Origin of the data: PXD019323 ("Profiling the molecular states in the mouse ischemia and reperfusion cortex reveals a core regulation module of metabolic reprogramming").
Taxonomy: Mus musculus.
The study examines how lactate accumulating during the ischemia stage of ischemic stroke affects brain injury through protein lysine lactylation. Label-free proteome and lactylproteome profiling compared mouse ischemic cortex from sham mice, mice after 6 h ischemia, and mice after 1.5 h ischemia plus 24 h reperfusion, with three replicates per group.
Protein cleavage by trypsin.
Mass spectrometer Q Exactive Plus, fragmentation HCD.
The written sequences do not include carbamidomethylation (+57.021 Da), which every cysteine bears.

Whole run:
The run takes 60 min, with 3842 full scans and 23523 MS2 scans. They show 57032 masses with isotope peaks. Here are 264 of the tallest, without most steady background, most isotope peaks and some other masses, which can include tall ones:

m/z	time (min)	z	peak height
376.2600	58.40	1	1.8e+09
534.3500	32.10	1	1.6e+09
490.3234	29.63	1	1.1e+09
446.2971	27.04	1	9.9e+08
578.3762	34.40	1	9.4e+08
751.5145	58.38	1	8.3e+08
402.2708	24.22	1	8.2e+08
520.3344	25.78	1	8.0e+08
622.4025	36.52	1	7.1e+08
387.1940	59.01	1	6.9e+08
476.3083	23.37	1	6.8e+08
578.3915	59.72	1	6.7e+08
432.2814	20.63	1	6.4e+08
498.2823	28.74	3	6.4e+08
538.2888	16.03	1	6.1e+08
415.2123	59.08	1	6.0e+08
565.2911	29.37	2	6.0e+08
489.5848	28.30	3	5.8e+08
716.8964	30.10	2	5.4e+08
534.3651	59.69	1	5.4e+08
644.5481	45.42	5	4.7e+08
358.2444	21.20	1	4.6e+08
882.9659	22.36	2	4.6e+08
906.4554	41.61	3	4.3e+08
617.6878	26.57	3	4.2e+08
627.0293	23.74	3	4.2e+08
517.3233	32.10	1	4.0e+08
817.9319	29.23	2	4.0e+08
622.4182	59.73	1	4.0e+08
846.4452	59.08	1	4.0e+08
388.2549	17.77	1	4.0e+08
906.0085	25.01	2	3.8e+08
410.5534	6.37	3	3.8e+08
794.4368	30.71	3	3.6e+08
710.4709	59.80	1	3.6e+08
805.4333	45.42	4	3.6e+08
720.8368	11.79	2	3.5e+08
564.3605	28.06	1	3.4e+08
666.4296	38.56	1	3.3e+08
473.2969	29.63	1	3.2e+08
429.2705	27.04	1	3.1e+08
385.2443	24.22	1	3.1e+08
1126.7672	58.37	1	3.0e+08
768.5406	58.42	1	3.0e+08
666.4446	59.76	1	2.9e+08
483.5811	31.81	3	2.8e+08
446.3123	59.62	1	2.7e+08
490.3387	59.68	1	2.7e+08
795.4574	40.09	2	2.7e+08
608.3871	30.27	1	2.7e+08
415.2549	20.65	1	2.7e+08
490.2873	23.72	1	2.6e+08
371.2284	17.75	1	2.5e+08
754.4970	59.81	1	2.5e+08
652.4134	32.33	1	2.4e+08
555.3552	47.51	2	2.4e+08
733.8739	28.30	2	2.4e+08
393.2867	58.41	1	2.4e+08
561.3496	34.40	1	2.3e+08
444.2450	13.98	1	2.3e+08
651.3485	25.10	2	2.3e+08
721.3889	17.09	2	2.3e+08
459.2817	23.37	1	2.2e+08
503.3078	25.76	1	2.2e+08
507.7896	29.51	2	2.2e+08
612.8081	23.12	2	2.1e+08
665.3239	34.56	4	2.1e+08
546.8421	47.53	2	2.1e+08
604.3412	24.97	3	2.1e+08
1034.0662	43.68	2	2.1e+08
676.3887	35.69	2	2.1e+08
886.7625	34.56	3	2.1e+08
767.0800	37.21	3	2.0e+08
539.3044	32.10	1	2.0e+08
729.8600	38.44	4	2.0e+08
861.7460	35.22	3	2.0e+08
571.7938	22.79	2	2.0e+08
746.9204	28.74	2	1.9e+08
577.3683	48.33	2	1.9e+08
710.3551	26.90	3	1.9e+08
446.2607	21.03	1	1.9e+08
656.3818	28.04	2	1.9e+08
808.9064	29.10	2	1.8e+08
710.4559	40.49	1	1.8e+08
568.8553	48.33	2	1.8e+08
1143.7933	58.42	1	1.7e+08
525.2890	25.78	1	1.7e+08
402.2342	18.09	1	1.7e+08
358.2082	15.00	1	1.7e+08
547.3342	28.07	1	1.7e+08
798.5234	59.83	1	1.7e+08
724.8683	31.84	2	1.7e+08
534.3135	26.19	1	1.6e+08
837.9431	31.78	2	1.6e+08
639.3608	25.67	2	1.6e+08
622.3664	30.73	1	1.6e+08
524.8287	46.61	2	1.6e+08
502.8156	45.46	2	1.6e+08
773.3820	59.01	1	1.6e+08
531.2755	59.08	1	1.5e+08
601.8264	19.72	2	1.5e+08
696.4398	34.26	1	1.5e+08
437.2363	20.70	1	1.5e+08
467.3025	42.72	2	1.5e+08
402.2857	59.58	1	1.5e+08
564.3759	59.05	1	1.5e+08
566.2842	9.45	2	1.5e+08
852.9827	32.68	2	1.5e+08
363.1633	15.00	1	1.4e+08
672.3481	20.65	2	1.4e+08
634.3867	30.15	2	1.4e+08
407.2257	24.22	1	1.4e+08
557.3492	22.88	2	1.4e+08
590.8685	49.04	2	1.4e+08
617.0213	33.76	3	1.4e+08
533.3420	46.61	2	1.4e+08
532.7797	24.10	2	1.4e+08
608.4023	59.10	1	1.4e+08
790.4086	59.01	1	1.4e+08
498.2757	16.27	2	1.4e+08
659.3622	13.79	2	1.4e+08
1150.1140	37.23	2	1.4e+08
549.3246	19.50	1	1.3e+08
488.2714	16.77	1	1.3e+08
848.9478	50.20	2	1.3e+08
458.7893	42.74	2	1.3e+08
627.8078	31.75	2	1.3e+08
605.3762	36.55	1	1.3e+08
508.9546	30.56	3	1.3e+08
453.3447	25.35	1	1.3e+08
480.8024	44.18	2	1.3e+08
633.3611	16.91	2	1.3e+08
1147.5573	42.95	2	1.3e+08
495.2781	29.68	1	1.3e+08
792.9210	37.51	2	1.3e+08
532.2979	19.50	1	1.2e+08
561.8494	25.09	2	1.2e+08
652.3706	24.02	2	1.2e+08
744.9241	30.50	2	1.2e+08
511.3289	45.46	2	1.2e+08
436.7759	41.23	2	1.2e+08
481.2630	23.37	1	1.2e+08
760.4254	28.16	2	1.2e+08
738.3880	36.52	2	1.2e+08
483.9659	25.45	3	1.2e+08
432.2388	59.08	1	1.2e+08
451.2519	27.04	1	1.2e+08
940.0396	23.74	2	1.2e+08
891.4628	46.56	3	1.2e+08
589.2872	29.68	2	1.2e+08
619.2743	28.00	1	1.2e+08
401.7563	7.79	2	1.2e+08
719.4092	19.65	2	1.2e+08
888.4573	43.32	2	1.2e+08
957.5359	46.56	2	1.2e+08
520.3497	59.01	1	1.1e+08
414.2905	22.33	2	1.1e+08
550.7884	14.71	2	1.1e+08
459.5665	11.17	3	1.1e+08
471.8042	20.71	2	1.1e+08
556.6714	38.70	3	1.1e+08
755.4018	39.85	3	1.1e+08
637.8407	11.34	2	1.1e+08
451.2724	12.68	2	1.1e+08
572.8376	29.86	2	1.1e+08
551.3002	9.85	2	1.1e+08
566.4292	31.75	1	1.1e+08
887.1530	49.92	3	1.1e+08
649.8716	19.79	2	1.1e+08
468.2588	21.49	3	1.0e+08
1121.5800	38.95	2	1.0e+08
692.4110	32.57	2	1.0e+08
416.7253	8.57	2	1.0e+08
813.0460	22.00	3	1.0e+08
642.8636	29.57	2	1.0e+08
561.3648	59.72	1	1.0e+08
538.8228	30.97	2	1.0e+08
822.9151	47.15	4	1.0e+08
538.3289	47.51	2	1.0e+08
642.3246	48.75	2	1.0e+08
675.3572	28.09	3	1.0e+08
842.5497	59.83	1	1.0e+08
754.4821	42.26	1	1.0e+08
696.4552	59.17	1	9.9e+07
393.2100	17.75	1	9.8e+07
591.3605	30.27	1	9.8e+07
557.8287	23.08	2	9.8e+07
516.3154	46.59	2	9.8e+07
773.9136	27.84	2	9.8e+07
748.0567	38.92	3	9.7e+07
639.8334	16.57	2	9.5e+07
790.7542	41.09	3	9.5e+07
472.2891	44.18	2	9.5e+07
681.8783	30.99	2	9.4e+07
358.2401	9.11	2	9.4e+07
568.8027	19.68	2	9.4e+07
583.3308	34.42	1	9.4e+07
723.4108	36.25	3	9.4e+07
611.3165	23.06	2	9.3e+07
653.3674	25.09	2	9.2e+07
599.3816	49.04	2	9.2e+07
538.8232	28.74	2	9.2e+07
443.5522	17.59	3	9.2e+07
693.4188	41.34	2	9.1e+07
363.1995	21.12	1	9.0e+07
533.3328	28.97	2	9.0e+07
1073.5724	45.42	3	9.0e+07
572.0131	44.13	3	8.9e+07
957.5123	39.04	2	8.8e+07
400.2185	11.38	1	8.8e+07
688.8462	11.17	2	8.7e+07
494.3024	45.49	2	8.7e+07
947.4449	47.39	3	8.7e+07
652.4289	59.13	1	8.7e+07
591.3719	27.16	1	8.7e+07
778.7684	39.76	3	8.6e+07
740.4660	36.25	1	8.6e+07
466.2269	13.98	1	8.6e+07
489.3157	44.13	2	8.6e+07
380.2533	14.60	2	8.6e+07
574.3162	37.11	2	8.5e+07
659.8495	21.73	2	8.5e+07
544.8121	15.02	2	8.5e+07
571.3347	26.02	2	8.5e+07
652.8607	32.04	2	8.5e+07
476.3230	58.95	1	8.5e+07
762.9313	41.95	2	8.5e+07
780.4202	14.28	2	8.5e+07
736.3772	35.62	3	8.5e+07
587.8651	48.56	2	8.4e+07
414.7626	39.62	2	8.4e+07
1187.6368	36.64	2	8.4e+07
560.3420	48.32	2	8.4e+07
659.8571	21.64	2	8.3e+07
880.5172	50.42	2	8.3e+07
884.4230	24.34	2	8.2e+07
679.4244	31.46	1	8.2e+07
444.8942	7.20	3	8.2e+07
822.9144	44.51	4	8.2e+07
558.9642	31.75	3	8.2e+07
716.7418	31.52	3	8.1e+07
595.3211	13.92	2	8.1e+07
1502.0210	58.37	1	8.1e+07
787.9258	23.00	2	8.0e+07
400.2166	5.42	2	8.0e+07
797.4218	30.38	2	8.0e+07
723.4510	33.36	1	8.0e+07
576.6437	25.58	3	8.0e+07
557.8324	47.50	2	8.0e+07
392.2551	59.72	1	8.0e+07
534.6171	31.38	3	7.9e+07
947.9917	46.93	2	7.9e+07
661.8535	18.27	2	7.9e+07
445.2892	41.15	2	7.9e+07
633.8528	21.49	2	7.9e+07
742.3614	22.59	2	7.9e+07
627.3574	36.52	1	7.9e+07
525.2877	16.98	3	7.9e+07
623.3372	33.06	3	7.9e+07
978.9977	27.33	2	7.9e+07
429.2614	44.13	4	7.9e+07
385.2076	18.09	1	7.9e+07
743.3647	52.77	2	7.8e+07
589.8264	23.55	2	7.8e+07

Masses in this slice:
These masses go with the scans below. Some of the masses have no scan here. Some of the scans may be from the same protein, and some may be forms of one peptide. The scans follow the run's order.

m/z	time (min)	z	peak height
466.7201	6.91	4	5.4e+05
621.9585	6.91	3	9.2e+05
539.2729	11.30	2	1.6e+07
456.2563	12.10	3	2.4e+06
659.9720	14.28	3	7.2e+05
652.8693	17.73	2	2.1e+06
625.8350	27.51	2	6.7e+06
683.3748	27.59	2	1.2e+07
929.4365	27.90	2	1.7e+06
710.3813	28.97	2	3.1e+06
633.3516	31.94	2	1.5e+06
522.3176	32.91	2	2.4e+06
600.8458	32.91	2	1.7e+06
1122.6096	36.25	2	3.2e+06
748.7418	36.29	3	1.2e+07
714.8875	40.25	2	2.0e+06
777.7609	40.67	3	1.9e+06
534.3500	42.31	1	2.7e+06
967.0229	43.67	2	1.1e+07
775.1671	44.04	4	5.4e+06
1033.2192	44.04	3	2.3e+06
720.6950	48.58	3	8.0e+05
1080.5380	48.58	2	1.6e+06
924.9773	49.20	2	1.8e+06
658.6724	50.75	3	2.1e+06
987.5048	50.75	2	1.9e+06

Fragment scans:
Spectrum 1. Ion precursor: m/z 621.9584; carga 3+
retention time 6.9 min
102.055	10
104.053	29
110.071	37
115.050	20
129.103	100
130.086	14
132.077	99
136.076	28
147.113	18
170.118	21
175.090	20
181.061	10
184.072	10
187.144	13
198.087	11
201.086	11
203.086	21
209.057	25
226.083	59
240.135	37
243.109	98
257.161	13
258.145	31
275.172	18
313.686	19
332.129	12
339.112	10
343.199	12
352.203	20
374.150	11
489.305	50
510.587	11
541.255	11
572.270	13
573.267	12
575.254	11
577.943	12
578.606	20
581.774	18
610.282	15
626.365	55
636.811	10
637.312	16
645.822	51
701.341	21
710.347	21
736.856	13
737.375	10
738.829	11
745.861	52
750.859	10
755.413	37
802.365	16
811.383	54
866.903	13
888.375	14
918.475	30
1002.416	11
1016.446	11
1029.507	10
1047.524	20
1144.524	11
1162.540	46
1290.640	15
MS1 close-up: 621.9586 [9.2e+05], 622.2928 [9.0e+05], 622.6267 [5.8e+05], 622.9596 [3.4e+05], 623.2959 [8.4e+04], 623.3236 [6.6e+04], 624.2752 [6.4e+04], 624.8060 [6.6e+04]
Ion assignments:
  147.113 y1
  275.172 y2
  489.305 y3
  626.365 y4
  313.686 y4++
  755.413 y5
  918.475 y6
  1047.524 y7
  1162.540 y8
  581.774 y8++
  1290.640 y9
  645.822 y9++
  710.347 y10++
  745.861 y11++
  811.383 y12++
  541.255 y12+++
  243.109 b2
  374.150 b3
  129.103 y1-H2O
  130.086 y1-NH3
  257.161 y2-H2O
  258.145 y2-NH3
  1029.507 y7-H2O
  1144.524 y8-H2O
  573.267 y8-NH3++
  636.811 y9-H2O++
  637.312 y9-NH3++
  701.341 y10-H2O++
  736.856 y11-H2O++
  866.903 y13-NH3++
  226.083 b2-NH3
  175.090 int MA-CO
  201.086 int AE
  203.086 int MA
  332.129 int MAE
  343.199 int K[hydroxyisobutyryl]Q
  102.055 E immonium
  104.053 M immonium
  110.071 H immonium
  136.076 Y immonium
Top hit: NQMAEKDEYEHK[hydroxyisobutyryl]QK - 90%
Protein: Heat shock-related 70 kDa protein 2 (Hspa2, P17156)

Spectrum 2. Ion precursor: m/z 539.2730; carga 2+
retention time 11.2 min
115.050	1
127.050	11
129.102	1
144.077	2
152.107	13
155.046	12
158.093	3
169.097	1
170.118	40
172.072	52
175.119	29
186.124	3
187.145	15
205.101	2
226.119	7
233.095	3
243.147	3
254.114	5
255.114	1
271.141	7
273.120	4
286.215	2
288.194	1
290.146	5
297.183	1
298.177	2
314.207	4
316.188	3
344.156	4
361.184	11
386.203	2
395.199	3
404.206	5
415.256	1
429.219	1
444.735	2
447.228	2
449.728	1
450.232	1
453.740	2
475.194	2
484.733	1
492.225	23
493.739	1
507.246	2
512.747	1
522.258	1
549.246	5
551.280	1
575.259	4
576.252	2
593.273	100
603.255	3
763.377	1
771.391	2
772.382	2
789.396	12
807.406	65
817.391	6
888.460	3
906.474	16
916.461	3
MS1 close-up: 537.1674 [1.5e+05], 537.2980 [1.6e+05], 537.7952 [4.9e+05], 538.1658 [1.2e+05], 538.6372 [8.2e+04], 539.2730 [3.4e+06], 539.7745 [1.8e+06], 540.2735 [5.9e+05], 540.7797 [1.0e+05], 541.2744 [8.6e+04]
Ion assignments:
  175.119 y1
  290.146 y2
  361.184 y3
  492.225 y4
  593.273 y5
  807.406 y6
  404.206 y6++
  906.474 y7
  453.740 y7++
  172.072 b2
  271.141 b3
  158.093 y1-NH3
  273.120 y2-NH3
  344.156 y3-NH3
  475.194 y4-NH3
  575.259 y5-H2O
  576.252 y5-NH3
  789.396 y6-H2O
  395.199 y6-H2O++
  888.460 y7-H2O
  444.735 y7-H2O++
  155.046 b2-NH3
  254.114 b3-NH3
  144.077 a2
  243.147 a3
  205.101 int TM-CO
  233.095 int TM
  286.215 int VK[hydroxyisobutyryl]-CO
  288.194 int K[hydroxyisobutyryl]T-CO
  298.177 int K[hydroxyisobutyryl]T-H2O
  314.207 int VK[hydroxyisobutyryl]
  316.188 int K[hydroxyisobutyryl]T
  415.256 int VK[hydroxyisobutyryl]T
  429.219 int K[hydroxyisobutyryl]TM-H2O
  447.228 int K[hydroxyisobutyryl]TM
Top hit: GNVK[hydroxyisobutyryl]TMADR - 90%
Protein: Aspartate aminotransferase, cytoplasmic (Got1, P05201)

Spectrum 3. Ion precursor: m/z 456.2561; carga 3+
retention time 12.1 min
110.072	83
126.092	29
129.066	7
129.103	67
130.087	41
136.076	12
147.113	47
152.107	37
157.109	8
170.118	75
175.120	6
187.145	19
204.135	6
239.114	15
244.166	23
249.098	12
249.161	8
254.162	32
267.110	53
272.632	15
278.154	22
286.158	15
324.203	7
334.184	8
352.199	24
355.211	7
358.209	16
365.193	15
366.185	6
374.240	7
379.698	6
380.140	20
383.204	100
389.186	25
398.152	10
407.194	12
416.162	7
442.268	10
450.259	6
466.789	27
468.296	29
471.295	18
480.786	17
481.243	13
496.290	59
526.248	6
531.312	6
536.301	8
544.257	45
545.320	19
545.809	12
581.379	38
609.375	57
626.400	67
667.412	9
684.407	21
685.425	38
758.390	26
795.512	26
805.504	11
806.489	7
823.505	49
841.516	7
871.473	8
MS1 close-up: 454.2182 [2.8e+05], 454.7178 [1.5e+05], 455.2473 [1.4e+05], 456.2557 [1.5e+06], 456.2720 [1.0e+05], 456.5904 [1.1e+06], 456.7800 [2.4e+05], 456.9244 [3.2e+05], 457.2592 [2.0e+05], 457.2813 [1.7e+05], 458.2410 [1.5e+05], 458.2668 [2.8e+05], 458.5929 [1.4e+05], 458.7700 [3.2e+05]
Ion assignments:
  147.113 y1
  278.154 y2
  407.194 y3
  544.257 y4
  272.632 y4++
  758.390 y5
  379.698 y5++
  871.473 y6
  254.162 b2
  383.204 b3
  496.290 b4
  609.375 b5
  823.505 b6
  480.786 b7++
  129.103 y1-H2O
  130.087 y1-NH3
  389.186 y3-H2O
  526.248 y4-H2O
  365.193 b3-H2O
  536.301 b8-H2O++
  355.211 a3
  468.296 a4
  581.379 a5
  795.512 a6
  239.114 int HE-CO
  249.098 int HE-H2O
  267.110 int HE
  324.203 int K[hydroxyisobutyryl]H-CO
  352.199 int K[hydroxyisobutyryl]H
  380.140 int HEM-H2O
  398.152 int HEM
  481.243 int K[hydroxyisobutyryl]HE
  110.072 H immonium
Top hit: RPEILK[hydroxyisobutyryl]HEMK - 90%
Protein: AP-1 complex subunit beta-1 (Ap1b1, O35643)

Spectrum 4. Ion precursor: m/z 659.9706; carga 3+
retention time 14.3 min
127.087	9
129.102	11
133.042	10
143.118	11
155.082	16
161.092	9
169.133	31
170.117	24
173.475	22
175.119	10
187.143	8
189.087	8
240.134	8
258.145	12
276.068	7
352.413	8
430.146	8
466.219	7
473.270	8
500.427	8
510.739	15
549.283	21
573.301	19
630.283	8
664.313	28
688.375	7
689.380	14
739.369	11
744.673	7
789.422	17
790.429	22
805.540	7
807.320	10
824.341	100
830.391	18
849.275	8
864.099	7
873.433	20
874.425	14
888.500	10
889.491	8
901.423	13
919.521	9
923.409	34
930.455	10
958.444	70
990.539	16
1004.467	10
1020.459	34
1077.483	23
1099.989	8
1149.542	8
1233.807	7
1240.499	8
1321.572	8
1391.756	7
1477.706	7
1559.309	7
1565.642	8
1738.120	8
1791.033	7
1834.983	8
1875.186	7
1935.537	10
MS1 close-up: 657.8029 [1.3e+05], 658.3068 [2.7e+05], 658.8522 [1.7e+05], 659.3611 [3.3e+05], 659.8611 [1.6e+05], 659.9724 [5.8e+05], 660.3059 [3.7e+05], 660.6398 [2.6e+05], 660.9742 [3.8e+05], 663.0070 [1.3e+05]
Ion assignments:
  175.119 y1
  549.283 y3
  664.313 y4
  824.341 y5
  923.409 y6
  1020.459 y7
  510.739 y7++
  1077.483 y8
  189.087 b2
  573.301 b5
  830.391 b7
  901.423 b8
  958.444 b9
  807.320 y5-NH3
  161.092 a2
  873.433 a8
  930.455 a9
  127.087 int GP-CO
  155.082 int GP
  276.068 int CD
  133.042 C(cam) immonium
Top hit: TSIRDPCAGPVCDCK[hydroxyisobutyryl]R - 90%
Protein: Voltage-dependent calcium channel subunit alpha-2/delta-1 (Cacna2d1, O08532)

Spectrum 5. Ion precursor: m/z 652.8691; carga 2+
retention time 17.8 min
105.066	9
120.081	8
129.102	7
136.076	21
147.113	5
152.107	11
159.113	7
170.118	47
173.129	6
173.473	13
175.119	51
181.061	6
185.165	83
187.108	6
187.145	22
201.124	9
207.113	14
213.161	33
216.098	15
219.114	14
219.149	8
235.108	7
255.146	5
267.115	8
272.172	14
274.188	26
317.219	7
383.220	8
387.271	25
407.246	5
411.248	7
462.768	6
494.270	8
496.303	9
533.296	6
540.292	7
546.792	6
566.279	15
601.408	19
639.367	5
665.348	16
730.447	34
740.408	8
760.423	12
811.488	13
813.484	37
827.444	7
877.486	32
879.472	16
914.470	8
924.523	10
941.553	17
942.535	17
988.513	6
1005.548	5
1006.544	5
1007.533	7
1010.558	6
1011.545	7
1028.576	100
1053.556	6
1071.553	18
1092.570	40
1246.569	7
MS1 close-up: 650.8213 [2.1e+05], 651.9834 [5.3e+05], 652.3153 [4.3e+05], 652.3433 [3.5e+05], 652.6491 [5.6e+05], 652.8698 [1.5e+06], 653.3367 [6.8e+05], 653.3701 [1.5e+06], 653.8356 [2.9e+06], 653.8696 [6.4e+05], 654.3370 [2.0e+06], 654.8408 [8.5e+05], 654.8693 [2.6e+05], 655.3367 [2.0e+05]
Ion assignments:
  175.119 y1
  274.188 y2
  387.271 y3
  601.408 y4
  730.447 y5
  877.486 y6
  1005.548 y7
  1092.570 y8
  546.792 y8++
  213.161 b2
  813.484 y6-CH4SO
  988.513 y7-NH3
  494.270 y7-H2O++
  1028.576 y8-CH4SO
  185.165 a2
  1006.544 y7 13C
Top hit: VLSQM[Oxidation]EK[hydroxyisobutyryl]IVR - 90%
Protein: Aspartate aminotransferase, cytoplasmic (Got1, P05201)

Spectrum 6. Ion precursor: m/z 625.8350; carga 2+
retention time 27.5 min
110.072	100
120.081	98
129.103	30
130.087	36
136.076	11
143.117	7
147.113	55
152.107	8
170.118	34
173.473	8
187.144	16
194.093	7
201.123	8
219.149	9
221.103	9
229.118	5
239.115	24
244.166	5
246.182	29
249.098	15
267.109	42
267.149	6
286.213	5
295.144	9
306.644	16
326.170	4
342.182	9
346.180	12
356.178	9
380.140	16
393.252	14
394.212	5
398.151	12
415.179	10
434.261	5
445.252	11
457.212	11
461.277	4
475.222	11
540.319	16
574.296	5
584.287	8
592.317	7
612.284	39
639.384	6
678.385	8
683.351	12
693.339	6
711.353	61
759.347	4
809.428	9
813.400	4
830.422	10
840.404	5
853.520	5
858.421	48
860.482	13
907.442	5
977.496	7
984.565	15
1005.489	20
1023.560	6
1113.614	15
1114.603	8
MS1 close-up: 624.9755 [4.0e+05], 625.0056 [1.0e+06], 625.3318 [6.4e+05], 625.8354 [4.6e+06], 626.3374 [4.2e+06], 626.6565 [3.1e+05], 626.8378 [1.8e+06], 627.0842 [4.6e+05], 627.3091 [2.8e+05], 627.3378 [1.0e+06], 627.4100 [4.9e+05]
Ion assignments:
  147.113 y1
  246.182 y2
  393.252 y3
  540.319 y4
  639.384 y5
  853.520 y6
  984.565 y7
  1113.614 y8
  267.109 b2
  398.151 b3
  612.284 b4
  306.644 b4++
  711.353 b5
  356.178 b5++
  858.421 b6
  1005.489 b7
  129.103 y1-H2O
  130.087 y1-NH3
  249.098 b2-H2O
  380.140 b3-H2O
  693.339 b5-H2O
  840.404 b6-H2O
  239.115 a2
  584.287 a4
  830.422 a6
  977.496 a7
  267.149 int FF-CO
  295.144 int FF
  346.180 int MK[hydroxyisobutyryl]
  394.212 int VFF
  445.252 int MK[hydroxyisobutyryl]V
  457.212 int EMK[hydroxyisobutyryl]-H2O
  461.277 int K[hydroxyisobutyryl]VF
  475.222 int EMK[hydroxyisobutyryl]
  574.296 int EMK[hydroxyisobutyryl]V
  592.317 int MK[hydroxyisobutyryl]VF
  110.072 H immonium
  120.081 F immonium
Top hit: HEMK[hydroxyisobutyryl]VFFVK - 90%
Protein: AP-1 complex subunit beta-1 (Ap1b1, O35643)

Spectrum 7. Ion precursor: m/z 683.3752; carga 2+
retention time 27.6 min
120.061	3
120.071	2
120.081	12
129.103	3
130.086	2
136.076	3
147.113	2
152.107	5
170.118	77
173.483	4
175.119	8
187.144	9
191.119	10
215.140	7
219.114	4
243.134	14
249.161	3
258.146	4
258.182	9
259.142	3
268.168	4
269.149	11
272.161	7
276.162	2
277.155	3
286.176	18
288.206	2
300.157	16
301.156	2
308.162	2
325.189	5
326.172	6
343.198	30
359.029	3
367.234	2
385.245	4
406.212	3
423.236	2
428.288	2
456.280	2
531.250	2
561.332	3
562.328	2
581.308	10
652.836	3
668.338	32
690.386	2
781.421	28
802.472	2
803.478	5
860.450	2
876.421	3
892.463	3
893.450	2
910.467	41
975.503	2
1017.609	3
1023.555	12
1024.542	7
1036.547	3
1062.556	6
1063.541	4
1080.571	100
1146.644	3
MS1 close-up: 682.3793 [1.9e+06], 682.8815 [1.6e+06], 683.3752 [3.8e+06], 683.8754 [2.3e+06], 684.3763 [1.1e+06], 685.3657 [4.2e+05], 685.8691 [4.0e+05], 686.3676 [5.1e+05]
Ion assignments:
  175.119 y1
  423.236 y3
  581.308 y5
  668.338 y6
  781.421 y7
  910.467 y8
  1023.555 y9
  1080.571 y10
  286.176 b2
  343.198 b3
  456.280 b4
  259.142 y2-NH3
  406.212 y3-NH3
  892.463 y8-H2O
  1062.556 y10-H2O
  1063.541 y10-NH3
  268.168 b2-H2O
  269.149 b2-NH3
  325.189 b3-H2O
  326.172 b3-NH3
  258.182 a2
  428.288 a4
  215.140 int LE-CO
  243.134 int LE
  258.146 int ISG
  272.161 int K[hydroxyisobutyryl]G
  300.157 int GLE
  385.245 int K[hydroxyisobutyryl]GL
  120.081 F immonium
Top hit: AK[hydroxyisobutyryl]GLEISGTFTR - 90%
Protein: AP-1 complex subunit beta-1 (Ap1b1, O35643)

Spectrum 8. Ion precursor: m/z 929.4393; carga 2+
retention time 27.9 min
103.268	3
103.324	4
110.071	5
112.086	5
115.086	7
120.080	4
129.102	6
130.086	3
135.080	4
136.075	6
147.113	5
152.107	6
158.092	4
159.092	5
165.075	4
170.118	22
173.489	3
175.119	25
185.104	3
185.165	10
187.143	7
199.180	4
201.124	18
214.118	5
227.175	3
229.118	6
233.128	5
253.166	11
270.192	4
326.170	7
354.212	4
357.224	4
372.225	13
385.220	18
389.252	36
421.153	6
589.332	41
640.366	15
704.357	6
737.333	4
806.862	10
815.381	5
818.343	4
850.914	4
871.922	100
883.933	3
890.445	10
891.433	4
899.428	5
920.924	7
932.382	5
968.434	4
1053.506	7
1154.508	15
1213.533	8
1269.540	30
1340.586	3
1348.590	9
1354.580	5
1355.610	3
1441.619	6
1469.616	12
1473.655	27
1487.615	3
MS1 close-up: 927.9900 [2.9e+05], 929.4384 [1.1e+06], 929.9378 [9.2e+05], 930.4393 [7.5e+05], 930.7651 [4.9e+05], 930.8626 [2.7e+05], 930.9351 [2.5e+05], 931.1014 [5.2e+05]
Ion assignments:
  175.119 y1
  389.252 y2
  589.332 y4
  704.357 y5
  890.445 y6
  1053.506 y7
  1213.533 y8
  1473.655 y10
  737.333 y10++
  815.381 y11++
  871.922 y12++
  229.118 b2
  385.220 b3
  968.434 b7
  1154.508 b8
  1269.540 b9
  1340.586 b10
  1469.616 b11
  158.092 y1-NH3
  372.225 y2-NH3
  806.862 y11-NH3++
  201.124 a2
  357.224 a3
  1441.619 a11
  920.924 precursor-NH3++
  270.192 int IR
  421.153 int PYC
  112.086 R-NH3 immonium
  136.075 Y immonium
  159.092 W immonium
Top hit: DIRPYCYWDAEK[hydroxyisobutyryl]R - 90%
Protein: Aspartate aminotransferase, cytoplasmic (Got1, P05201)

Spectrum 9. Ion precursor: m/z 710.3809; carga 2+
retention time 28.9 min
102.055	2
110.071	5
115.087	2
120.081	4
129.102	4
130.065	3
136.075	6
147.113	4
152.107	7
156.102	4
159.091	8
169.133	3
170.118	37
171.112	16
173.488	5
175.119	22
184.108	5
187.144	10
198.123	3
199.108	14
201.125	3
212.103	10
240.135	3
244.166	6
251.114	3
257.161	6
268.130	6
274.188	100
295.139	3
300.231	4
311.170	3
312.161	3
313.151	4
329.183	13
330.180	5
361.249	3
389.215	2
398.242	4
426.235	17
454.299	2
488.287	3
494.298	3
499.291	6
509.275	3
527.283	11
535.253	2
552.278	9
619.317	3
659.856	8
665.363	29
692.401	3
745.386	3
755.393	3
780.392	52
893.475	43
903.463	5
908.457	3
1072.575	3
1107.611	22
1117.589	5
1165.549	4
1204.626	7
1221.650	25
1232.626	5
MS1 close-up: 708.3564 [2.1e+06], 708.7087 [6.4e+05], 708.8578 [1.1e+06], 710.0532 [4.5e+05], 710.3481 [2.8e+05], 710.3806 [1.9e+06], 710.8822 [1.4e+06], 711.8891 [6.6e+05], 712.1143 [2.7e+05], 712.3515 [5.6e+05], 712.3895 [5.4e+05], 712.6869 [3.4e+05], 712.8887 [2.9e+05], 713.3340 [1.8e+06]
Ion assignments:
  175.119 y1
  274.188 y2
  389.215 y3
  552.278 y4
  665.363 y5
  780.392 y6
  893.475 y7
  1107.611 y8
  1221.650 y9
  659.856 y10++
  199.108 b2
  313.151 b3
  527.283 b4
  755.393 b6
  257.161 y2-NH3
  535.253 y4-NH3
  1204.626 y9-NH3
  295.139 b3-H2O
  509.275 b4-H2O
  426.235 b7-NH3++
  171.112 a2
  499.291 a4
  184.108 int PN-CO
  212.103 int PN
  329.183 int NK[hydroxyisobutyryl]
  136.075 Y immonium
Top hit: TPNK[hydroxyisobutyryl]IDLYDVR - 90%
Protein: Voltage-dependent calcium channel subunit alpha-2/delta-1 (Cacna2d1, O08532)

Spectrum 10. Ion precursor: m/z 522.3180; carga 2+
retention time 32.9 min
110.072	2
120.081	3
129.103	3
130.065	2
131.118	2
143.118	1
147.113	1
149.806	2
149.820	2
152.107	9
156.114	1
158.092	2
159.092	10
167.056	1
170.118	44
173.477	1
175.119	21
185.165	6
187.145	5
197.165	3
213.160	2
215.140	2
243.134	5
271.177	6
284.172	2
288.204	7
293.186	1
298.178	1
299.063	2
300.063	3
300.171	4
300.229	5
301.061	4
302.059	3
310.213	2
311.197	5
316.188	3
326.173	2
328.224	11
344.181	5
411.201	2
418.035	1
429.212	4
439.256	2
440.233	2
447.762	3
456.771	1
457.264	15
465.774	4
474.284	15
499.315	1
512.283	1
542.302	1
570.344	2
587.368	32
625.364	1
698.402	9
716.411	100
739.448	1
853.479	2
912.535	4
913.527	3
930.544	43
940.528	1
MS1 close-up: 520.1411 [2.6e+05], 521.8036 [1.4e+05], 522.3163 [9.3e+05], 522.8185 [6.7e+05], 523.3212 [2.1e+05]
Ion assignments:
  175.119 y1
  288.204 y2
  474.284 y3
  587.368 y4
  716.411 y5
  930.544 y6
  465.774 y6++
  328.224 b2
  457.264 b3
  158.092 y1-NH3
  271.177 y2-NH3
  698.402 y5-H2O
  912.535 y6-H2O
  456.771 y6-H2O++
  310.213 b2-H2O
  311.197 b2-NH3
  439.256 b3-H2O
  300.229 a2
  215.140 int EL-CO
  243.134 int EL
  300.171 int LW
  316.188 int K[hydroxyisobutyryl]E-CO
  326.173 int K[hydroxyisobutyryl]E-H2O
  344.181 int K[hydroxyisobutyryl]E
  411.201 int ELW-H2O
  429.212 int ELW
  542.302 int ELWL
  159.092 W immonium
Top hit: LK[hydroxyisobutyryl]ELWLR - 90%
Protein: Leucine-rich repeat-containing protein 4C (Lrrc4c, Q8C031)

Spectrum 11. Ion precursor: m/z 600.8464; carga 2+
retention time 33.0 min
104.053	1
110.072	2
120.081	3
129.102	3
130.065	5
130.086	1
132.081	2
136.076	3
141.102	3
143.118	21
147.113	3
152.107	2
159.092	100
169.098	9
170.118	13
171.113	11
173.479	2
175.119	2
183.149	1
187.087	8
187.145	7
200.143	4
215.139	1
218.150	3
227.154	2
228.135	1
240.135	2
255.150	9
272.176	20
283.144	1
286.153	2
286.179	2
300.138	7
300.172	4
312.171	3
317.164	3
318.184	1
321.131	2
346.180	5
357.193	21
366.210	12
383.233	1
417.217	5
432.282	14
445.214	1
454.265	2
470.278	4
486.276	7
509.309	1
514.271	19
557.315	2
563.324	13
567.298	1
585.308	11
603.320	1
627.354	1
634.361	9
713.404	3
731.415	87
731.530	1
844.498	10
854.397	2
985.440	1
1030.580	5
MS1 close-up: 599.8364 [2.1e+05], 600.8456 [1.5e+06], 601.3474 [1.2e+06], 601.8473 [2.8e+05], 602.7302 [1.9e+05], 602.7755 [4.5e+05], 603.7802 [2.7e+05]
Ion assignments:
  147.113 y1
  218.150 y2
  432.282 y3
  563.324 y4
  634.361 y5
  731.415 y6
  366.210 y6++
  844.498 y7
  1030.580 y8
  171.113 b2
  357.193 b3
  470.278 b4
  129.102 y1-H2O
  130.086 y1-NH3
  143.118 a2
  141.102 int PA-CO
  169.098 int PA
  272.176 int WL-CO
  286.153 int VW
  286.179 int K[hydroxyisobutyryl]A
  300.138 int PAM
  300.172 int WL
  318.184 int MK[hydroxyisobutyryl]-CO
  346.180 int MK[hydroxyisobutyryl]
  417.217 int AMK[hydroxyisobutyryl]
  514.271 int PAMK[hydroxyisobutyryl]
  585.308 int PAMK[hydroxyisobutyryl]A
  104.053 M immonium
  159.092 W immonium
Top hit: AVWLPAMK[hydroxyisobutyryl]AK - 90%
Protein: AP-1 complex subunit beta-1 (Ap1b1, O35643)

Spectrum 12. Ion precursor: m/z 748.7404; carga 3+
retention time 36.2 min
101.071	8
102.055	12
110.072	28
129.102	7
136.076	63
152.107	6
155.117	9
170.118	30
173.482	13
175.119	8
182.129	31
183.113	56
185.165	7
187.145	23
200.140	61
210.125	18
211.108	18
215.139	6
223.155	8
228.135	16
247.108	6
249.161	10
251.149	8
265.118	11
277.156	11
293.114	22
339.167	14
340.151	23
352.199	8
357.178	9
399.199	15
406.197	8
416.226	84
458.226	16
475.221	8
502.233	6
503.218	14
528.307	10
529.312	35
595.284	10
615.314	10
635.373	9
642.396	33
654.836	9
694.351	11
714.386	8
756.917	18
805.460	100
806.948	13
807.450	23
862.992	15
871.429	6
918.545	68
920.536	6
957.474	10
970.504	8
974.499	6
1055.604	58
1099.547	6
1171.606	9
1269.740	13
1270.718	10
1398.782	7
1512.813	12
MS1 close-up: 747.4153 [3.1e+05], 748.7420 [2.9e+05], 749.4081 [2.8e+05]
Ion assignments:
  175.119 y1
  416.226 y4
  529.312 y5
  642.396 y6
  805.460 y7
  918.545 y8
  1055.604 y9
  528.307 y9++
  1269.740 y10
  635.373 y10++
  1398.782 y11
  1512.813 y12
  756.917 y12++
  862.992 y14++
  228.135 b2
  357.178 b3
  399.199 y4-NH3
  210.125 b2-H2O
  211.108 b2-NH3
  339.167 b3-H2O
  340.151 b3-NH3
  502.233 b4-H2O
  503.218 b4-NH3
  615.314 b5-H2O
  714.386 b6-H2O
  957.474 b8-H2O
  1171.606 b9-H2O
  654.836 b10-H2O++
  101.071 a1
  200.140 a2
  223.155 int HI-CO
  249.161 int YL-CO
  251.149 int HI
  265.118 int EY-CO
  277.156 int YL
  293.114 int EY
  352.199 int K[hydroxyisobutyryl]H
  406.197 int EYL
  458.226 int NEK[hydroxyisobutyryl]
  595.284 int NEK[hydroxyisobutyryl]H
  102.055 E immonium
  110.072 H immonium
  136.076 Y immonium
Top hit: QVEYLVNEK[hydroxyisobutyryl]HIYLLPSGR - 90%
Protein: Aspartate aminotransferase, cytoplasmic (Got1, P05201)

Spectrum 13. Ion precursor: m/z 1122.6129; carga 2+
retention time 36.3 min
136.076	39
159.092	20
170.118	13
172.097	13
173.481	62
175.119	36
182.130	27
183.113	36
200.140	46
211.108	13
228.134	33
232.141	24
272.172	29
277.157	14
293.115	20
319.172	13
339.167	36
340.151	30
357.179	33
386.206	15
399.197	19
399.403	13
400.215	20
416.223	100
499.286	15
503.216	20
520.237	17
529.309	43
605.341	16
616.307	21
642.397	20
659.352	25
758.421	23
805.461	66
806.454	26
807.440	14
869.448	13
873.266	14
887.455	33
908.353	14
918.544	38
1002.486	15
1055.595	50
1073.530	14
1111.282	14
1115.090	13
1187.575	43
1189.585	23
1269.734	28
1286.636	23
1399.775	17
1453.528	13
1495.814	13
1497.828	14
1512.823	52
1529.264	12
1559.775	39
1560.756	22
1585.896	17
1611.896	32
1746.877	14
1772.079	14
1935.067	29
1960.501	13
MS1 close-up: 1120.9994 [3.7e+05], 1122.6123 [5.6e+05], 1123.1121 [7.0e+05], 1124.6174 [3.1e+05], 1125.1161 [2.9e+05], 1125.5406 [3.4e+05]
Same neutral mass as scan 12, at another charge and at about the same time. Recurring here: that scan's y4, y5, y6, y7, y8, y9, y10 and y12.
Ion assignments:
  175.119 y1
  232.141 y2
  319.172 y3
  416.223 y4
  529.309 y5
  642.397 y6
  805.461 y7
  918.544 y8
  1055.595 y9
  1269.734 y10
  1512.823 y12
  1611.896 y13
  806.454 y13++
  228.134 b2
  357.179 b3
  520.237 b4
  399.197 y4-NH3
  1495.814 y12-NH3
  211.108 b2-NH3
  339.167 b3-H2O
  340.151 b3-NH3
  503.216 b4-NH3
  616.307 b5-NH3
  200.140 a2
  277.157 int YL
  293.115 int EY
  136.076 Y immonium
Top hit: QVEYLVNEK[hydroxyisobutyryl]HIYLLPSGR - 90%
Protein: Aspartate aminotransferase, cytoplasmic (Got1, P05201)

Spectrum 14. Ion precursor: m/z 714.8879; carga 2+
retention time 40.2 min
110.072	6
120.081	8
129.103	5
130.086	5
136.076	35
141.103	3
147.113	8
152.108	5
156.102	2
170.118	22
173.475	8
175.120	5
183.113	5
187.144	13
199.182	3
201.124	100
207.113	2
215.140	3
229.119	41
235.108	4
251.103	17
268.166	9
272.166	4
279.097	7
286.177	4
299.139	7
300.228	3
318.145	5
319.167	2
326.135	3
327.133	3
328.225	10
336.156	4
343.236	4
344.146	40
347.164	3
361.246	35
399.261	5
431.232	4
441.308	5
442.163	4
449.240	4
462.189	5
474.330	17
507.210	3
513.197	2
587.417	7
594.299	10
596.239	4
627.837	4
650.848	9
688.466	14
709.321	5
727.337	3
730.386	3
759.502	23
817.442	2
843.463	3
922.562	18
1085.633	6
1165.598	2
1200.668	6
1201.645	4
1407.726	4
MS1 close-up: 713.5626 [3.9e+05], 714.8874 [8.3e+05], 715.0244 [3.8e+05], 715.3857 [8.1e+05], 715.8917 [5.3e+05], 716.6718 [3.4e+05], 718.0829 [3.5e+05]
Ion assignments:
  147.113 y1
  361.246 y2
  474.330 y3
  587.417 y4
  688.466 y5
  759.502 y6
  922.562 y7
  1085.633 y8
  229.119 b2
  344.146 b3
  507.210 b4
  129.103 y1-H2O
  130.086 y1-NH3
  343.236 y2-H2O
  326.135 b3-H2O
  201.124 a2
  187.144 int TL-CO
  207.113 int YA-CO
  215.140 int TL
  235.108 int YA
  251.103 int DY-CO
  268.166 int ATL-H2O
  279.097 int DY
  286.177 int ATL
  299.139 int YY-CO
  300.228 int LK[hydroxyisobutyryl]-CO
  318.145 int YAT-H2O
  327.133 int YY
  328.225 int LK[hydroxyisobutyryl]
  336.156 int YAT
  399.261 int ATLL
  441.308 int LLK[hydroxyisobutyryl]
  442.163 int DYY
  449.240 int YATL
  513.197 int DYYA
  136.076 Y immonium
Top hit: DLDYYATLLK[hydroxyisobutyryl]K - 90%
Protein: AP-1 complex subunit beta-1 (Ap1b1, O35643)

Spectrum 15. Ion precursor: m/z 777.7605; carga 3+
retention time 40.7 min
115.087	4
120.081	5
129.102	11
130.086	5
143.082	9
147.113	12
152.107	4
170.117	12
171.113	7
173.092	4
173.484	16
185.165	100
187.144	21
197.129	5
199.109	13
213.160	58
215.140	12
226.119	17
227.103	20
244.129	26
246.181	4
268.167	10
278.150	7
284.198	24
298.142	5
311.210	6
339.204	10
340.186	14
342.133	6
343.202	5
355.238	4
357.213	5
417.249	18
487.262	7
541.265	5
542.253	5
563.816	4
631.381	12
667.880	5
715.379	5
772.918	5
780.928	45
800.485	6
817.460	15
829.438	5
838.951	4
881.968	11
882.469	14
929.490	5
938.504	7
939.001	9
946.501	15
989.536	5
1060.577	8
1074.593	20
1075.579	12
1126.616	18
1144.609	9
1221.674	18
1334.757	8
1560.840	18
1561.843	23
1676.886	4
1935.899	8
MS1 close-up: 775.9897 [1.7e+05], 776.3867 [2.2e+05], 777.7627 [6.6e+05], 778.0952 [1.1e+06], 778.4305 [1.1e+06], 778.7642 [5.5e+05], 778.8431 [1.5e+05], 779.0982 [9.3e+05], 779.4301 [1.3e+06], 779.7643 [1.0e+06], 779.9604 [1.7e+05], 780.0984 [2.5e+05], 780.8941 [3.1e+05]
Ion assignments:
  147.113 y1
  246.181 y2
  417.249 y4
  631.381 y5
  817.460 y6
  946.501 y7
  1074.593 y8
  1221.674 y9
  1334.757 y10
  667.880 y10++
  1560.840 y12
  780.928 y12++
  881.968 y14++
  938.504 y15++
  213.160 b2
  284.198 b3
  355.238 b4
  129.102 y1-H2O
  130.086 y1-NH3
  343.202 y3-NH3
  929.490 y7-NH3
  829.438 y13-H2O++
  185.165 a2
  115.087 int AA-CO
  143.082 int AA
  171.113 int VA
  173.092 int AT
  187.144 int TL-CO
  197.129 int TL-H2O
  199.109 int PE-CO
  215.140 int TL
  226.119 int AAT-H2O
  227.103 int PE
  244.129 int AAT
  340.186 int PEL
  342.133 int DPE
  357.213 int AATL
  120.081 F immonium
  882.469 y14++ 13C
  939.001 y15++ 13C
  1561.843 y12 13C
Top hit: IVAATLSDPELFKEWK[hydroxyisobutyryl]GNVK - 90%
Protein: Aspartate aminotransferase, cytoplasmic (Got1, P05201)

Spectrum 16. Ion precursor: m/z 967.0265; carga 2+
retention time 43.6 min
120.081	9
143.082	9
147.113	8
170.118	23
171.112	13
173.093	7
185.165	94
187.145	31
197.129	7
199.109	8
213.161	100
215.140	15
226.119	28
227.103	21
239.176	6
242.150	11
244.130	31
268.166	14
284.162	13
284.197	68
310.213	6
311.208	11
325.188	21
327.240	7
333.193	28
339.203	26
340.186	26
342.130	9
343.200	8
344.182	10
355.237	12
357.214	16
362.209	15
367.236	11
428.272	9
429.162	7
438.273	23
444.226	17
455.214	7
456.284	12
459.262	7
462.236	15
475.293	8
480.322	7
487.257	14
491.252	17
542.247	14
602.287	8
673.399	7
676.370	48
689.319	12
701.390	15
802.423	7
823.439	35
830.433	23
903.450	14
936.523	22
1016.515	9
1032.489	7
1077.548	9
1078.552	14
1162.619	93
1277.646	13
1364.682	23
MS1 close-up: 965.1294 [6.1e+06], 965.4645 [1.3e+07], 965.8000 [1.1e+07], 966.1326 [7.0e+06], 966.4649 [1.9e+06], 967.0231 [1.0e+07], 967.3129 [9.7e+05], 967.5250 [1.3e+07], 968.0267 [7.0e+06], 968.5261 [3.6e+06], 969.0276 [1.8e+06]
Relative to scan 15, the neutral mass is about 398.22 Da lighter. The peaks in common include scan 15's b2, b3, b4 and y1. Shifted by that mass: that scan's y8 to 676.370 (y4 here), y9 to 823.439 (y5 here), y10 to 936.523 (y6 here), y12 to 1162.619 (y8 here).
Ion assignments:
  147.113 y1
  333.193 y2
  462.236 y3
  676.370 y4
  823.439 y5
  936.523 y6
  1162.619 y8
  1277.646 y9
  1364.682 y10
  213.161 b2
  284.197 b3
  355.237 b4
  456.284 b5
  444.226 y3-H2O
  438.273 b5-H2O
  185.165 a2
  327.240 a4
  143.082 int AA
  171.112 int VA
  173.093 int AT
  187.145 int TL-CO
  197.129 int TL-H2O
  199.109 int PE-CO
  215.140 int TL
  226.119 int AAT-H2O
  227.103 int PE
  242.150 int VAA
  244.130 int AAT
  340.186 int PEL
  342.130 int DPE
  343.200 int VAAT
  344.182 int K[hydroxyisobutyryl]E
  357.214 int AATL
  362.209 int FK[hydroxyisobutyryl]
  429.162 int SDPE
  455.214 int DPEL
  475.293 int LFK[hydroxyisobutyryl]
  487.257 int PELF
  491.252 int FK[hydroxyisobutyryl]E
  701.390 int PELFK[hydroxyisobutyryl]
  830.433 int PELFK[hydroxyisobutyryl]E
  120.081 F immonium
Top hit: IVAATLSDPELFK[hydroxyisobutyryl]EWK - 90%
Protein: Aspartate aminotransferase, cytoplasmic (Got1, P05201)

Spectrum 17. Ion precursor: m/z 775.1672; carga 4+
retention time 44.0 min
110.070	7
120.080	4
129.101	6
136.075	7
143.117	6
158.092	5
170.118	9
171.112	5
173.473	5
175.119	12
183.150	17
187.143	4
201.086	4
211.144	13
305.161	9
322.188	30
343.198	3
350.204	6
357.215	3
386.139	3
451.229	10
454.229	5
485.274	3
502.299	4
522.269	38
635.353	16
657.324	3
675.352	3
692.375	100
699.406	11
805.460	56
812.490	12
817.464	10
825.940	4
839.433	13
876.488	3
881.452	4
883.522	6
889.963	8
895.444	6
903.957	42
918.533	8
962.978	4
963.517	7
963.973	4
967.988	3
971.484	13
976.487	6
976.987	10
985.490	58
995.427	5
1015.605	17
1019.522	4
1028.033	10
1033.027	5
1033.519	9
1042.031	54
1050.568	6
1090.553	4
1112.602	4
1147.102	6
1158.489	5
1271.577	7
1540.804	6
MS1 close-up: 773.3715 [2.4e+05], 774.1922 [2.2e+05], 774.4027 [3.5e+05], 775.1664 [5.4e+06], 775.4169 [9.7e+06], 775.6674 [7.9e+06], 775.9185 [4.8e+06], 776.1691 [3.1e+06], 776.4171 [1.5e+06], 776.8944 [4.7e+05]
Ion assignments:
  175.119 y1
  322.188 y2
  451.229 y3
  522.269 y4
  635.353 y5
  692.375 y6
  805.460 y7
  918.533 y8
  1015.605 y9
  357.215 b3
  485.274 b4
  699.406 b5
  350.204 b5++
  812.490 b6
  883.522 b7
  1112.602 b9
  1540.804 b13
  839.433 b14++
  903.957 b15++
  985.490 b16++
  657.324 b16+++
  1042.031 b17++
  1090.553 b18++
  1147.102 b19++
  158.092 y1-NH3
  305.161 y2-NH3
  675.352 y6-NH3
  211.144 b2-NH3
  895.444 b15-NH3++
  976.487 b16-H2O++
  1033.027 b17-H2O++
  1033.519 b17-NH3++
  143.117 int LG-CO
  171.112 int LG
  201.086 int AE
  343.198 int QK[hydroxyisobutyryl]
  110.070 H immonium
  120.080 F immonium
  136.075 Y immonium
  976.987 b16-H2O++ 13C
Top hit: KVEQK[hydroxyisobutyryl]IANDNSLNHEYLPILGLAEFR - 90%
Protein: Aspartate aminotransferase, cytoplasmic (Got1, P05201)

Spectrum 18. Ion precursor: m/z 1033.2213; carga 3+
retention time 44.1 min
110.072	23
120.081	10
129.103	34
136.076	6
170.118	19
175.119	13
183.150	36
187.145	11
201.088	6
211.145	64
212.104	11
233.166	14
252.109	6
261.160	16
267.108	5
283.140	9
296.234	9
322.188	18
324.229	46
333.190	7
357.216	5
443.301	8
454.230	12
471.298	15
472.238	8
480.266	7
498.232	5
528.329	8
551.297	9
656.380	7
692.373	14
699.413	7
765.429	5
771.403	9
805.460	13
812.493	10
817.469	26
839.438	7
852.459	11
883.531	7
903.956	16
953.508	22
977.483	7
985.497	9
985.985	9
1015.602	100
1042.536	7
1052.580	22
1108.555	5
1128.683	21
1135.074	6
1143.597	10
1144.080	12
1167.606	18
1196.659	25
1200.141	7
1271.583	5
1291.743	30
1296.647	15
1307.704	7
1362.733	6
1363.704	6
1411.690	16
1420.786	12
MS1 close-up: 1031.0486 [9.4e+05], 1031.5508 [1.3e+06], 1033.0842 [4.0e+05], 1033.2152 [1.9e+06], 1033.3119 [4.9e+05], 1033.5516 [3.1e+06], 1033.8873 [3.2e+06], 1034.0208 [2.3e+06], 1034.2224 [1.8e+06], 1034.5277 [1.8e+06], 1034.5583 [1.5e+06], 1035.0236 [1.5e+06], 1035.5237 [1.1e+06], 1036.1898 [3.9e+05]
Ion assignments:
  175.119 y1
  322.188 y2
  692.373 y6
  805.460 y7
  1015.602 y9
  1128.683 y10
  1291.743 y11
  1420.786 y12
  1143.597 y20++
  1200.141 y21++
  357.216 b3
  699.413 b5
  812.493 b6
  883.531 b7
  839.438 b14++
  903.956 b15++
  985.497 b16++
  1042.536 y18-NH3++
  1135.074 y20-NH3++
  1362.733 y23-NH3++
  211.145 b2-NH3
  1296.647 b11-NH3
  201.088 int AE
  252.109 int NH
  267.108 int HE
  324.229 int LPI
  110.072 H immonium
  120.081 F immonium
  136.076 Y immonium
Top hit: KVEQK[hydroxyisobutyryl]IANDNSLNHEYLPILGLAEFR - 40%
Protein: Aspartate aminotransferase, cytoplasmic (Got1, P05201), if the peptide is right

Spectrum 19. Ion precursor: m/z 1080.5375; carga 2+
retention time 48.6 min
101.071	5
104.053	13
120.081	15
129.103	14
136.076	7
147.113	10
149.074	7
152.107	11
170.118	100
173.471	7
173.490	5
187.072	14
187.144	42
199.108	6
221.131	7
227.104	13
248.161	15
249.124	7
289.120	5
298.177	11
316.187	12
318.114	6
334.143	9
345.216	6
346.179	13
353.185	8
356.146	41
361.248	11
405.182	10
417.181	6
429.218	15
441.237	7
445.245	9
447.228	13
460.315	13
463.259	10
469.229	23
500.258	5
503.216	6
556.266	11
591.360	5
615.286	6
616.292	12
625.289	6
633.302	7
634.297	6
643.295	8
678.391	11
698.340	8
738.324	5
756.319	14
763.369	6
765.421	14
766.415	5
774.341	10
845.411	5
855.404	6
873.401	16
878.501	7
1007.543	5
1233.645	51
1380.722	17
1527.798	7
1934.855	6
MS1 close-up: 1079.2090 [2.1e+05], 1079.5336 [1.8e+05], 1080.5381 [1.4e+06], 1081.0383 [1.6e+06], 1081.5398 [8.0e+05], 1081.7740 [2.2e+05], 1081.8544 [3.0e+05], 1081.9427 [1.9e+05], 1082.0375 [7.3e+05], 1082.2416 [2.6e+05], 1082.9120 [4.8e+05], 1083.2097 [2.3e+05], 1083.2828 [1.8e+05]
Ion assignments:
  147.113 y1
  248.161 y2
  361.248 y3
  460.315 y4
  591.360 y5
  678.391 y6
  765.421 y7
  878.501 y8
  1007.543 y9
  1233.645 y11
  1380.722 y12
  1527.798 y13
  187.072 b2
  318.114 b3
  633.302 b5
  698.340 b11++
  129.103 y1-H2O
  615.286 b5-H2O
  356.146 int PEE
  405.182 int SSMV
  429.218 int MK[hydroxyisobutyryl]T-H2O
  445.245 int K[hydroxyisobutyryl]TF-H2O
  447.228 int MK[hydroxyisobutyryl]T
  463.259 int K[hydroxyisobutyryl]TF
  469.229 int PEEI
  503.216 int FPEE
  556.266 int PEEIS
  643.295 int PEEISS
  104.053 M immonium
  120.081 F immonium
Top hit: GEMK[hydroxyisobutyryl]TFFPEEISSMVLTK - 90%
Protein: Heat shock-related 70 kDa protein 2 (Hspa2, P17156)

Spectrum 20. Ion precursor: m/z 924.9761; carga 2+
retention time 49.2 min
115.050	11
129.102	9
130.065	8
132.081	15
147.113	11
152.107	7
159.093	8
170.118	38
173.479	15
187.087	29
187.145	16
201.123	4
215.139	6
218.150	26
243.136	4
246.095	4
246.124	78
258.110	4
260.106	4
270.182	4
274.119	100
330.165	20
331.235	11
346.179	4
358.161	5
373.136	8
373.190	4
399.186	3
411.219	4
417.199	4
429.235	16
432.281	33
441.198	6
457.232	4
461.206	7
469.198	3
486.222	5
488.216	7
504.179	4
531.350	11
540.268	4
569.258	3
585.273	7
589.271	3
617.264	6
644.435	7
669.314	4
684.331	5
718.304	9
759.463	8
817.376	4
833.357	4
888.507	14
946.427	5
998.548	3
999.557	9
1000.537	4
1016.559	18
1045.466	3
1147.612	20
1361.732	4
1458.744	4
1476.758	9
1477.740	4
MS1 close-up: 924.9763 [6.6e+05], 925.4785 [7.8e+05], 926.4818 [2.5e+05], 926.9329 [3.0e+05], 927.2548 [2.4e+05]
Ion assignments:
  147.113 y1
  218.150 y2
  331.235 y3
  432.281 y4
  531.350 y5
  644.435 y6
  759.463 y7
  888.507 y8
  1016.559 y9
  1147.612 y10
  1361.732 y11
  1476.758 y12
  274.119 b2
  373.190 b3
  488.216 b4
  129.102 y1-H2O
  201.123 y2-NH3
  998.548 y9-H2O
  1458.744 y12-H2O
  684.331 b5-H2O
  246.124 a2
  187.145 int TL-CO
  215.139 int TL
  258.110 int QE
  260.106 int MQ
  330.165 int DK[hydroxyisobutyryl]
  346.179 int K[hydroxyisobutyryl]M
  358.161 int EDL
  373.136 int QED
  429.235 int VDK[hydroxyisobutyryl]
  457.232 int EDLV
  461.206 int DK[hydroxyisobutyryl]M
  486.222 int QEDL
  504.179 int MQED
  159.093 W immonium
Top hit: SWVDK[hydroxyisobutyryl]MQEDLVTLAK - 90%
Protein: Voltage-dependent calcium channel subunit alpha-2/delta-1 (Cacna2d1, O08532)

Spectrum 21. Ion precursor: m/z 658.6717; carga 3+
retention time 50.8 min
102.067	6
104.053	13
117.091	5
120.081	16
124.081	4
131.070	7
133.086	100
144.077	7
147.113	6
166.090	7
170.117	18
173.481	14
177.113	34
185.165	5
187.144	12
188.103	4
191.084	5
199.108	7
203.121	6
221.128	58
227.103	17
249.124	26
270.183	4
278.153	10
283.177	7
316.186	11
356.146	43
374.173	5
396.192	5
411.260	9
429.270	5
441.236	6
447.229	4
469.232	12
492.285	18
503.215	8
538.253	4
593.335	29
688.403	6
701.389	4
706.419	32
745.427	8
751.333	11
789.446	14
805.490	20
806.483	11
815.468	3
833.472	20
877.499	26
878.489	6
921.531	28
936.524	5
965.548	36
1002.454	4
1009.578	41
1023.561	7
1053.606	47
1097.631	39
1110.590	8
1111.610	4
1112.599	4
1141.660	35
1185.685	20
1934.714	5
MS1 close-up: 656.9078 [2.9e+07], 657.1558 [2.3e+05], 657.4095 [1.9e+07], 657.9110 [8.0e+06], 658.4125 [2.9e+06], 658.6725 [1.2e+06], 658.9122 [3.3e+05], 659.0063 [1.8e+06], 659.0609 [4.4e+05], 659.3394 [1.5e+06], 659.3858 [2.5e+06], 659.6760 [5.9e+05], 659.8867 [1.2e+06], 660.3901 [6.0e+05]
Ion assignments:
  147.113 y1
  278.153 y2
  492.285 y3
  593.335 y4
  706.419 y5
  805.490 y6
  936.524 y7
  1023.561 y8
  1110.590 y9
  249.124 b2
  396.192 b3
  751.333 b6
  688.403 y5-H2O
  221.128 a2
  356.146 int PEE
  374.173 int FPE
  411.260 int LTK[hydroxyisobutyryl]-H2O
  429.270 int LTK[hydroxyisobutyryl]
  447.229 int TK[hydroxyisobutyryl]M
  469.232 int PEEI
  503.215 int FPEE
  104.053 M immonium
  120.081 F immonium
Top hit: TFFPEEISSMVLTK[hydroxyisobutyryl]MK - 90%
Protein: Heat shock-related 70 kDa protein 2 (Hspa2, P17156)

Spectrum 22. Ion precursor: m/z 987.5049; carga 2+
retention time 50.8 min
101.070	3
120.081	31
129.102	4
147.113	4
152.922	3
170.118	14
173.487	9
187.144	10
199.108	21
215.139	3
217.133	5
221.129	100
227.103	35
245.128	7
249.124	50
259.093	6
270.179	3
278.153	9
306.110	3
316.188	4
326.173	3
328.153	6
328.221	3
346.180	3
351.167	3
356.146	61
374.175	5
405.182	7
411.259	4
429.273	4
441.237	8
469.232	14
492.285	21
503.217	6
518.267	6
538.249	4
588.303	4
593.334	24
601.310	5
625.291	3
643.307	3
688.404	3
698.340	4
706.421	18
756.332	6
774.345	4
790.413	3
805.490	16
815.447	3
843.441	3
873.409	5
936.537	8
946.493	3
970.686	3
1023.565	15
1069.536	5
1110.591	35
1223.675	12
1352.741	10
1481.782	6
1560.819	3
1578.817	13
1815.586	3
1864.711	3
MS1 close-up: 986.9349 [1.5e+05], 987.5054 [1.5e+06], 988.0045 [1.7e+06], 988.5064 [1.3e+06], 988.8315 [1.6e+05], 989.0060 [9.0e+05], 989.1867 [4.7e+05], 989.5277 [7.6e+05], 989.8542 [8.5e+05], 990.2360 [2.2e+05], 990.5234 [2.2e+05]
The same neutral mass as scan 21, at another charge and at about the same time. Recurring here: scan 21's y2, y3, y4, y5, y6, y7, y8 and y9.
Ion assignments:
  147.113 y1
  278.153 y2
  492.285 y3
  593.334 y4
  706.421 y5
  805.490 y6
  936.537 y7
  1023.565 y8
  1110.591 y9
  1223.675 y10
  1481.782 y12
  1578.817 y13
  249.124 b2
  129.102 y1-H2O
  688.404 y5-H2O
  1560.819 y13-H2O
  221.129 a2
  187.144 int LT-CO
  199.108 int PE-CO
  215.139 int LT
  217.133 int FP-CO
  227.103 int PE
  245.128 int FP
  259.093 int EE
  316.188 int TK[hydroxyisobutyryl]
  346.180 int K[hydroxyisobutyryl]M
  356.146 int PEE
  374.175 int FPE
  405.182 int SSMV
  411.259 int LTK[hydroxyisobutyryl]-H2O
  429.273 int LTK[hydroxyisobutyryl]
  469.232 int PEEI
  503.217 int FPEE
  120.081 F immonium
Top hit: TFFPEEISSMVLTK[hydroxyisobutyryl]MK - 90%
Protein: Heat shock-related 70 kDa protein 2 (Hspa2, P17156)

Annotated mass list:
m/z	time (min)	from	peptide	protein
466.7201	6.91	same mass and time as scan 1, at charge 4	NQMAEKDEYEHK[hydroxyisobutyryl]QK	Hspa2
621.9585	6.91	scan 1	NQMAEKDEYEHK[hydroxyisobutyryl]QK	Hspa2
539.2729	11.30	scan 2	GNVK[hydroxyisobutyryl]TMADR	Got1
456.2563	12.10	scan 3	RPEILK[hydroxyisobutyryl]HEMK	Ap1b1
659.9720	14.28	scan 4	TSIRDPCAGPVCDCK[hydroxyisobutyryl]R	Cacna2d1
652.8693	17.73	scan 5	VLSQM[Oxidation]EK[hydroxyisobutyryl]IVR	Got1
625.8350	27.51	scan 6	HEMK[hydroxyisobutyryl]VFFVK	Ap1b1
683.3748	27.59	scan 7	AK[hydroxyisobutyryl]GLEISGTFTR	Ap1b1
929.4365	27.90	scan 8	DIRPYCYWDAEK[hydroxyisobutyryl]R	Got1
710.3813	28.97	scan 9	TPNK[hydroxyisobutyryl]IDLYDVR	Cacna2d1
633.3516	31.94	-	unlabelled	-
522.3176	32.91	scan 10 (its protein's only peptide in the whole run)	LK[hydroxyisobutyryl]ELWLR	Lrrc4c (rests on one peptide)
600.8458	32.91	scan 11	AVWLPAMK[hydroxyisobutyryl]AK	Ap1b1
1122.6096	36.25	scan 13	QVEYLVNEK[hydroxyisobutyryl]HIYLLPSGR	Got1
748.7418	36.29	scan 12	QVEYLVNEK[hydroxyisobutyryl]HIYLLPSGR	Got1
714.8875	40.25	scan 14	DLDYYATLLK[hydroxyisobutyryl]K	Ap1b1
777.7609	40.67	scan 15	IVAATLSDPELFKEWK[hydroxyisobutyryl]GNVK	Got1
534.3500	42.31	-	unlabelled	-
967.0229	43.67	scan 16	IVAATLSDPELFK[hydroxyisobutyryl]EWK	Got1
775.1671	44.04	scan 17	KVEQK[hydroxyisobutyryl]IANDNSLNHEYLPILGLAEFR	Got1
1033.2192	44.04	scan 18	KVEQK[hydroxyisobutyryl]IANDNSLNHEYLPILGLAEFR (only a guess)	Got1, if the peptide is right
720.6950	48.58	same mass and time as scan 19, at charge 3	GEMK[hydroxyisobutyryl]TFFPEEISSMVLTK	Hspa2
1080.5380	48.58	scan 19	GEMK[hydroxyisobutyryl]TFFPEEISSMVLTK	Hspa2
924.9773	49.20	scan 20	SWVDK[hydroxyisobutyryl]MQEDLVTLAK	Cacna2d1
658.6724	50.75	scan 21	TFFPEEISSMVLTK[hydroxyisobutyryl]MK	Hspa2
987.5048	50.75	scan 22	TFFPEEISSMVLTK[hydroxyisobutyryl]MK	Hspa2

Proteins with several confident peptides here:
- Scans 1, 19, 21 and 22: 3 peptides of Heat shock-related 70 kDa protein 2 (Hspa2, P17156). These scans cover residues 110-129 and 587-600 of its 633 residues.
- Scans 2, 5, 8, 12, 13, 15, 16 and 17: 7 peptides of Aspartate aminotransferase, cytoplasmic (Got1, P05201). These scans cover residues 56-81, 155-167, 284-293, 306-330 and 370-387 of its 413 residues. Scan 18 may belong here too.
- Scans 3, 6, 7, 11 and 14: 5 peptides of AP-1 complex subunit beta-1 (Ap1b1, O35643). These scans cover residues 273-283, 313-327 and 718-737 of its 943 residues.
- Scans 4, 9 and 20: 3 peptides of Voltage-dependent calcium channel subunit alpha-2/delta-1 (Cacna2d1, O08532). These scans cover residues 35-49, 229-239 and 828-843 of its 1103 residues.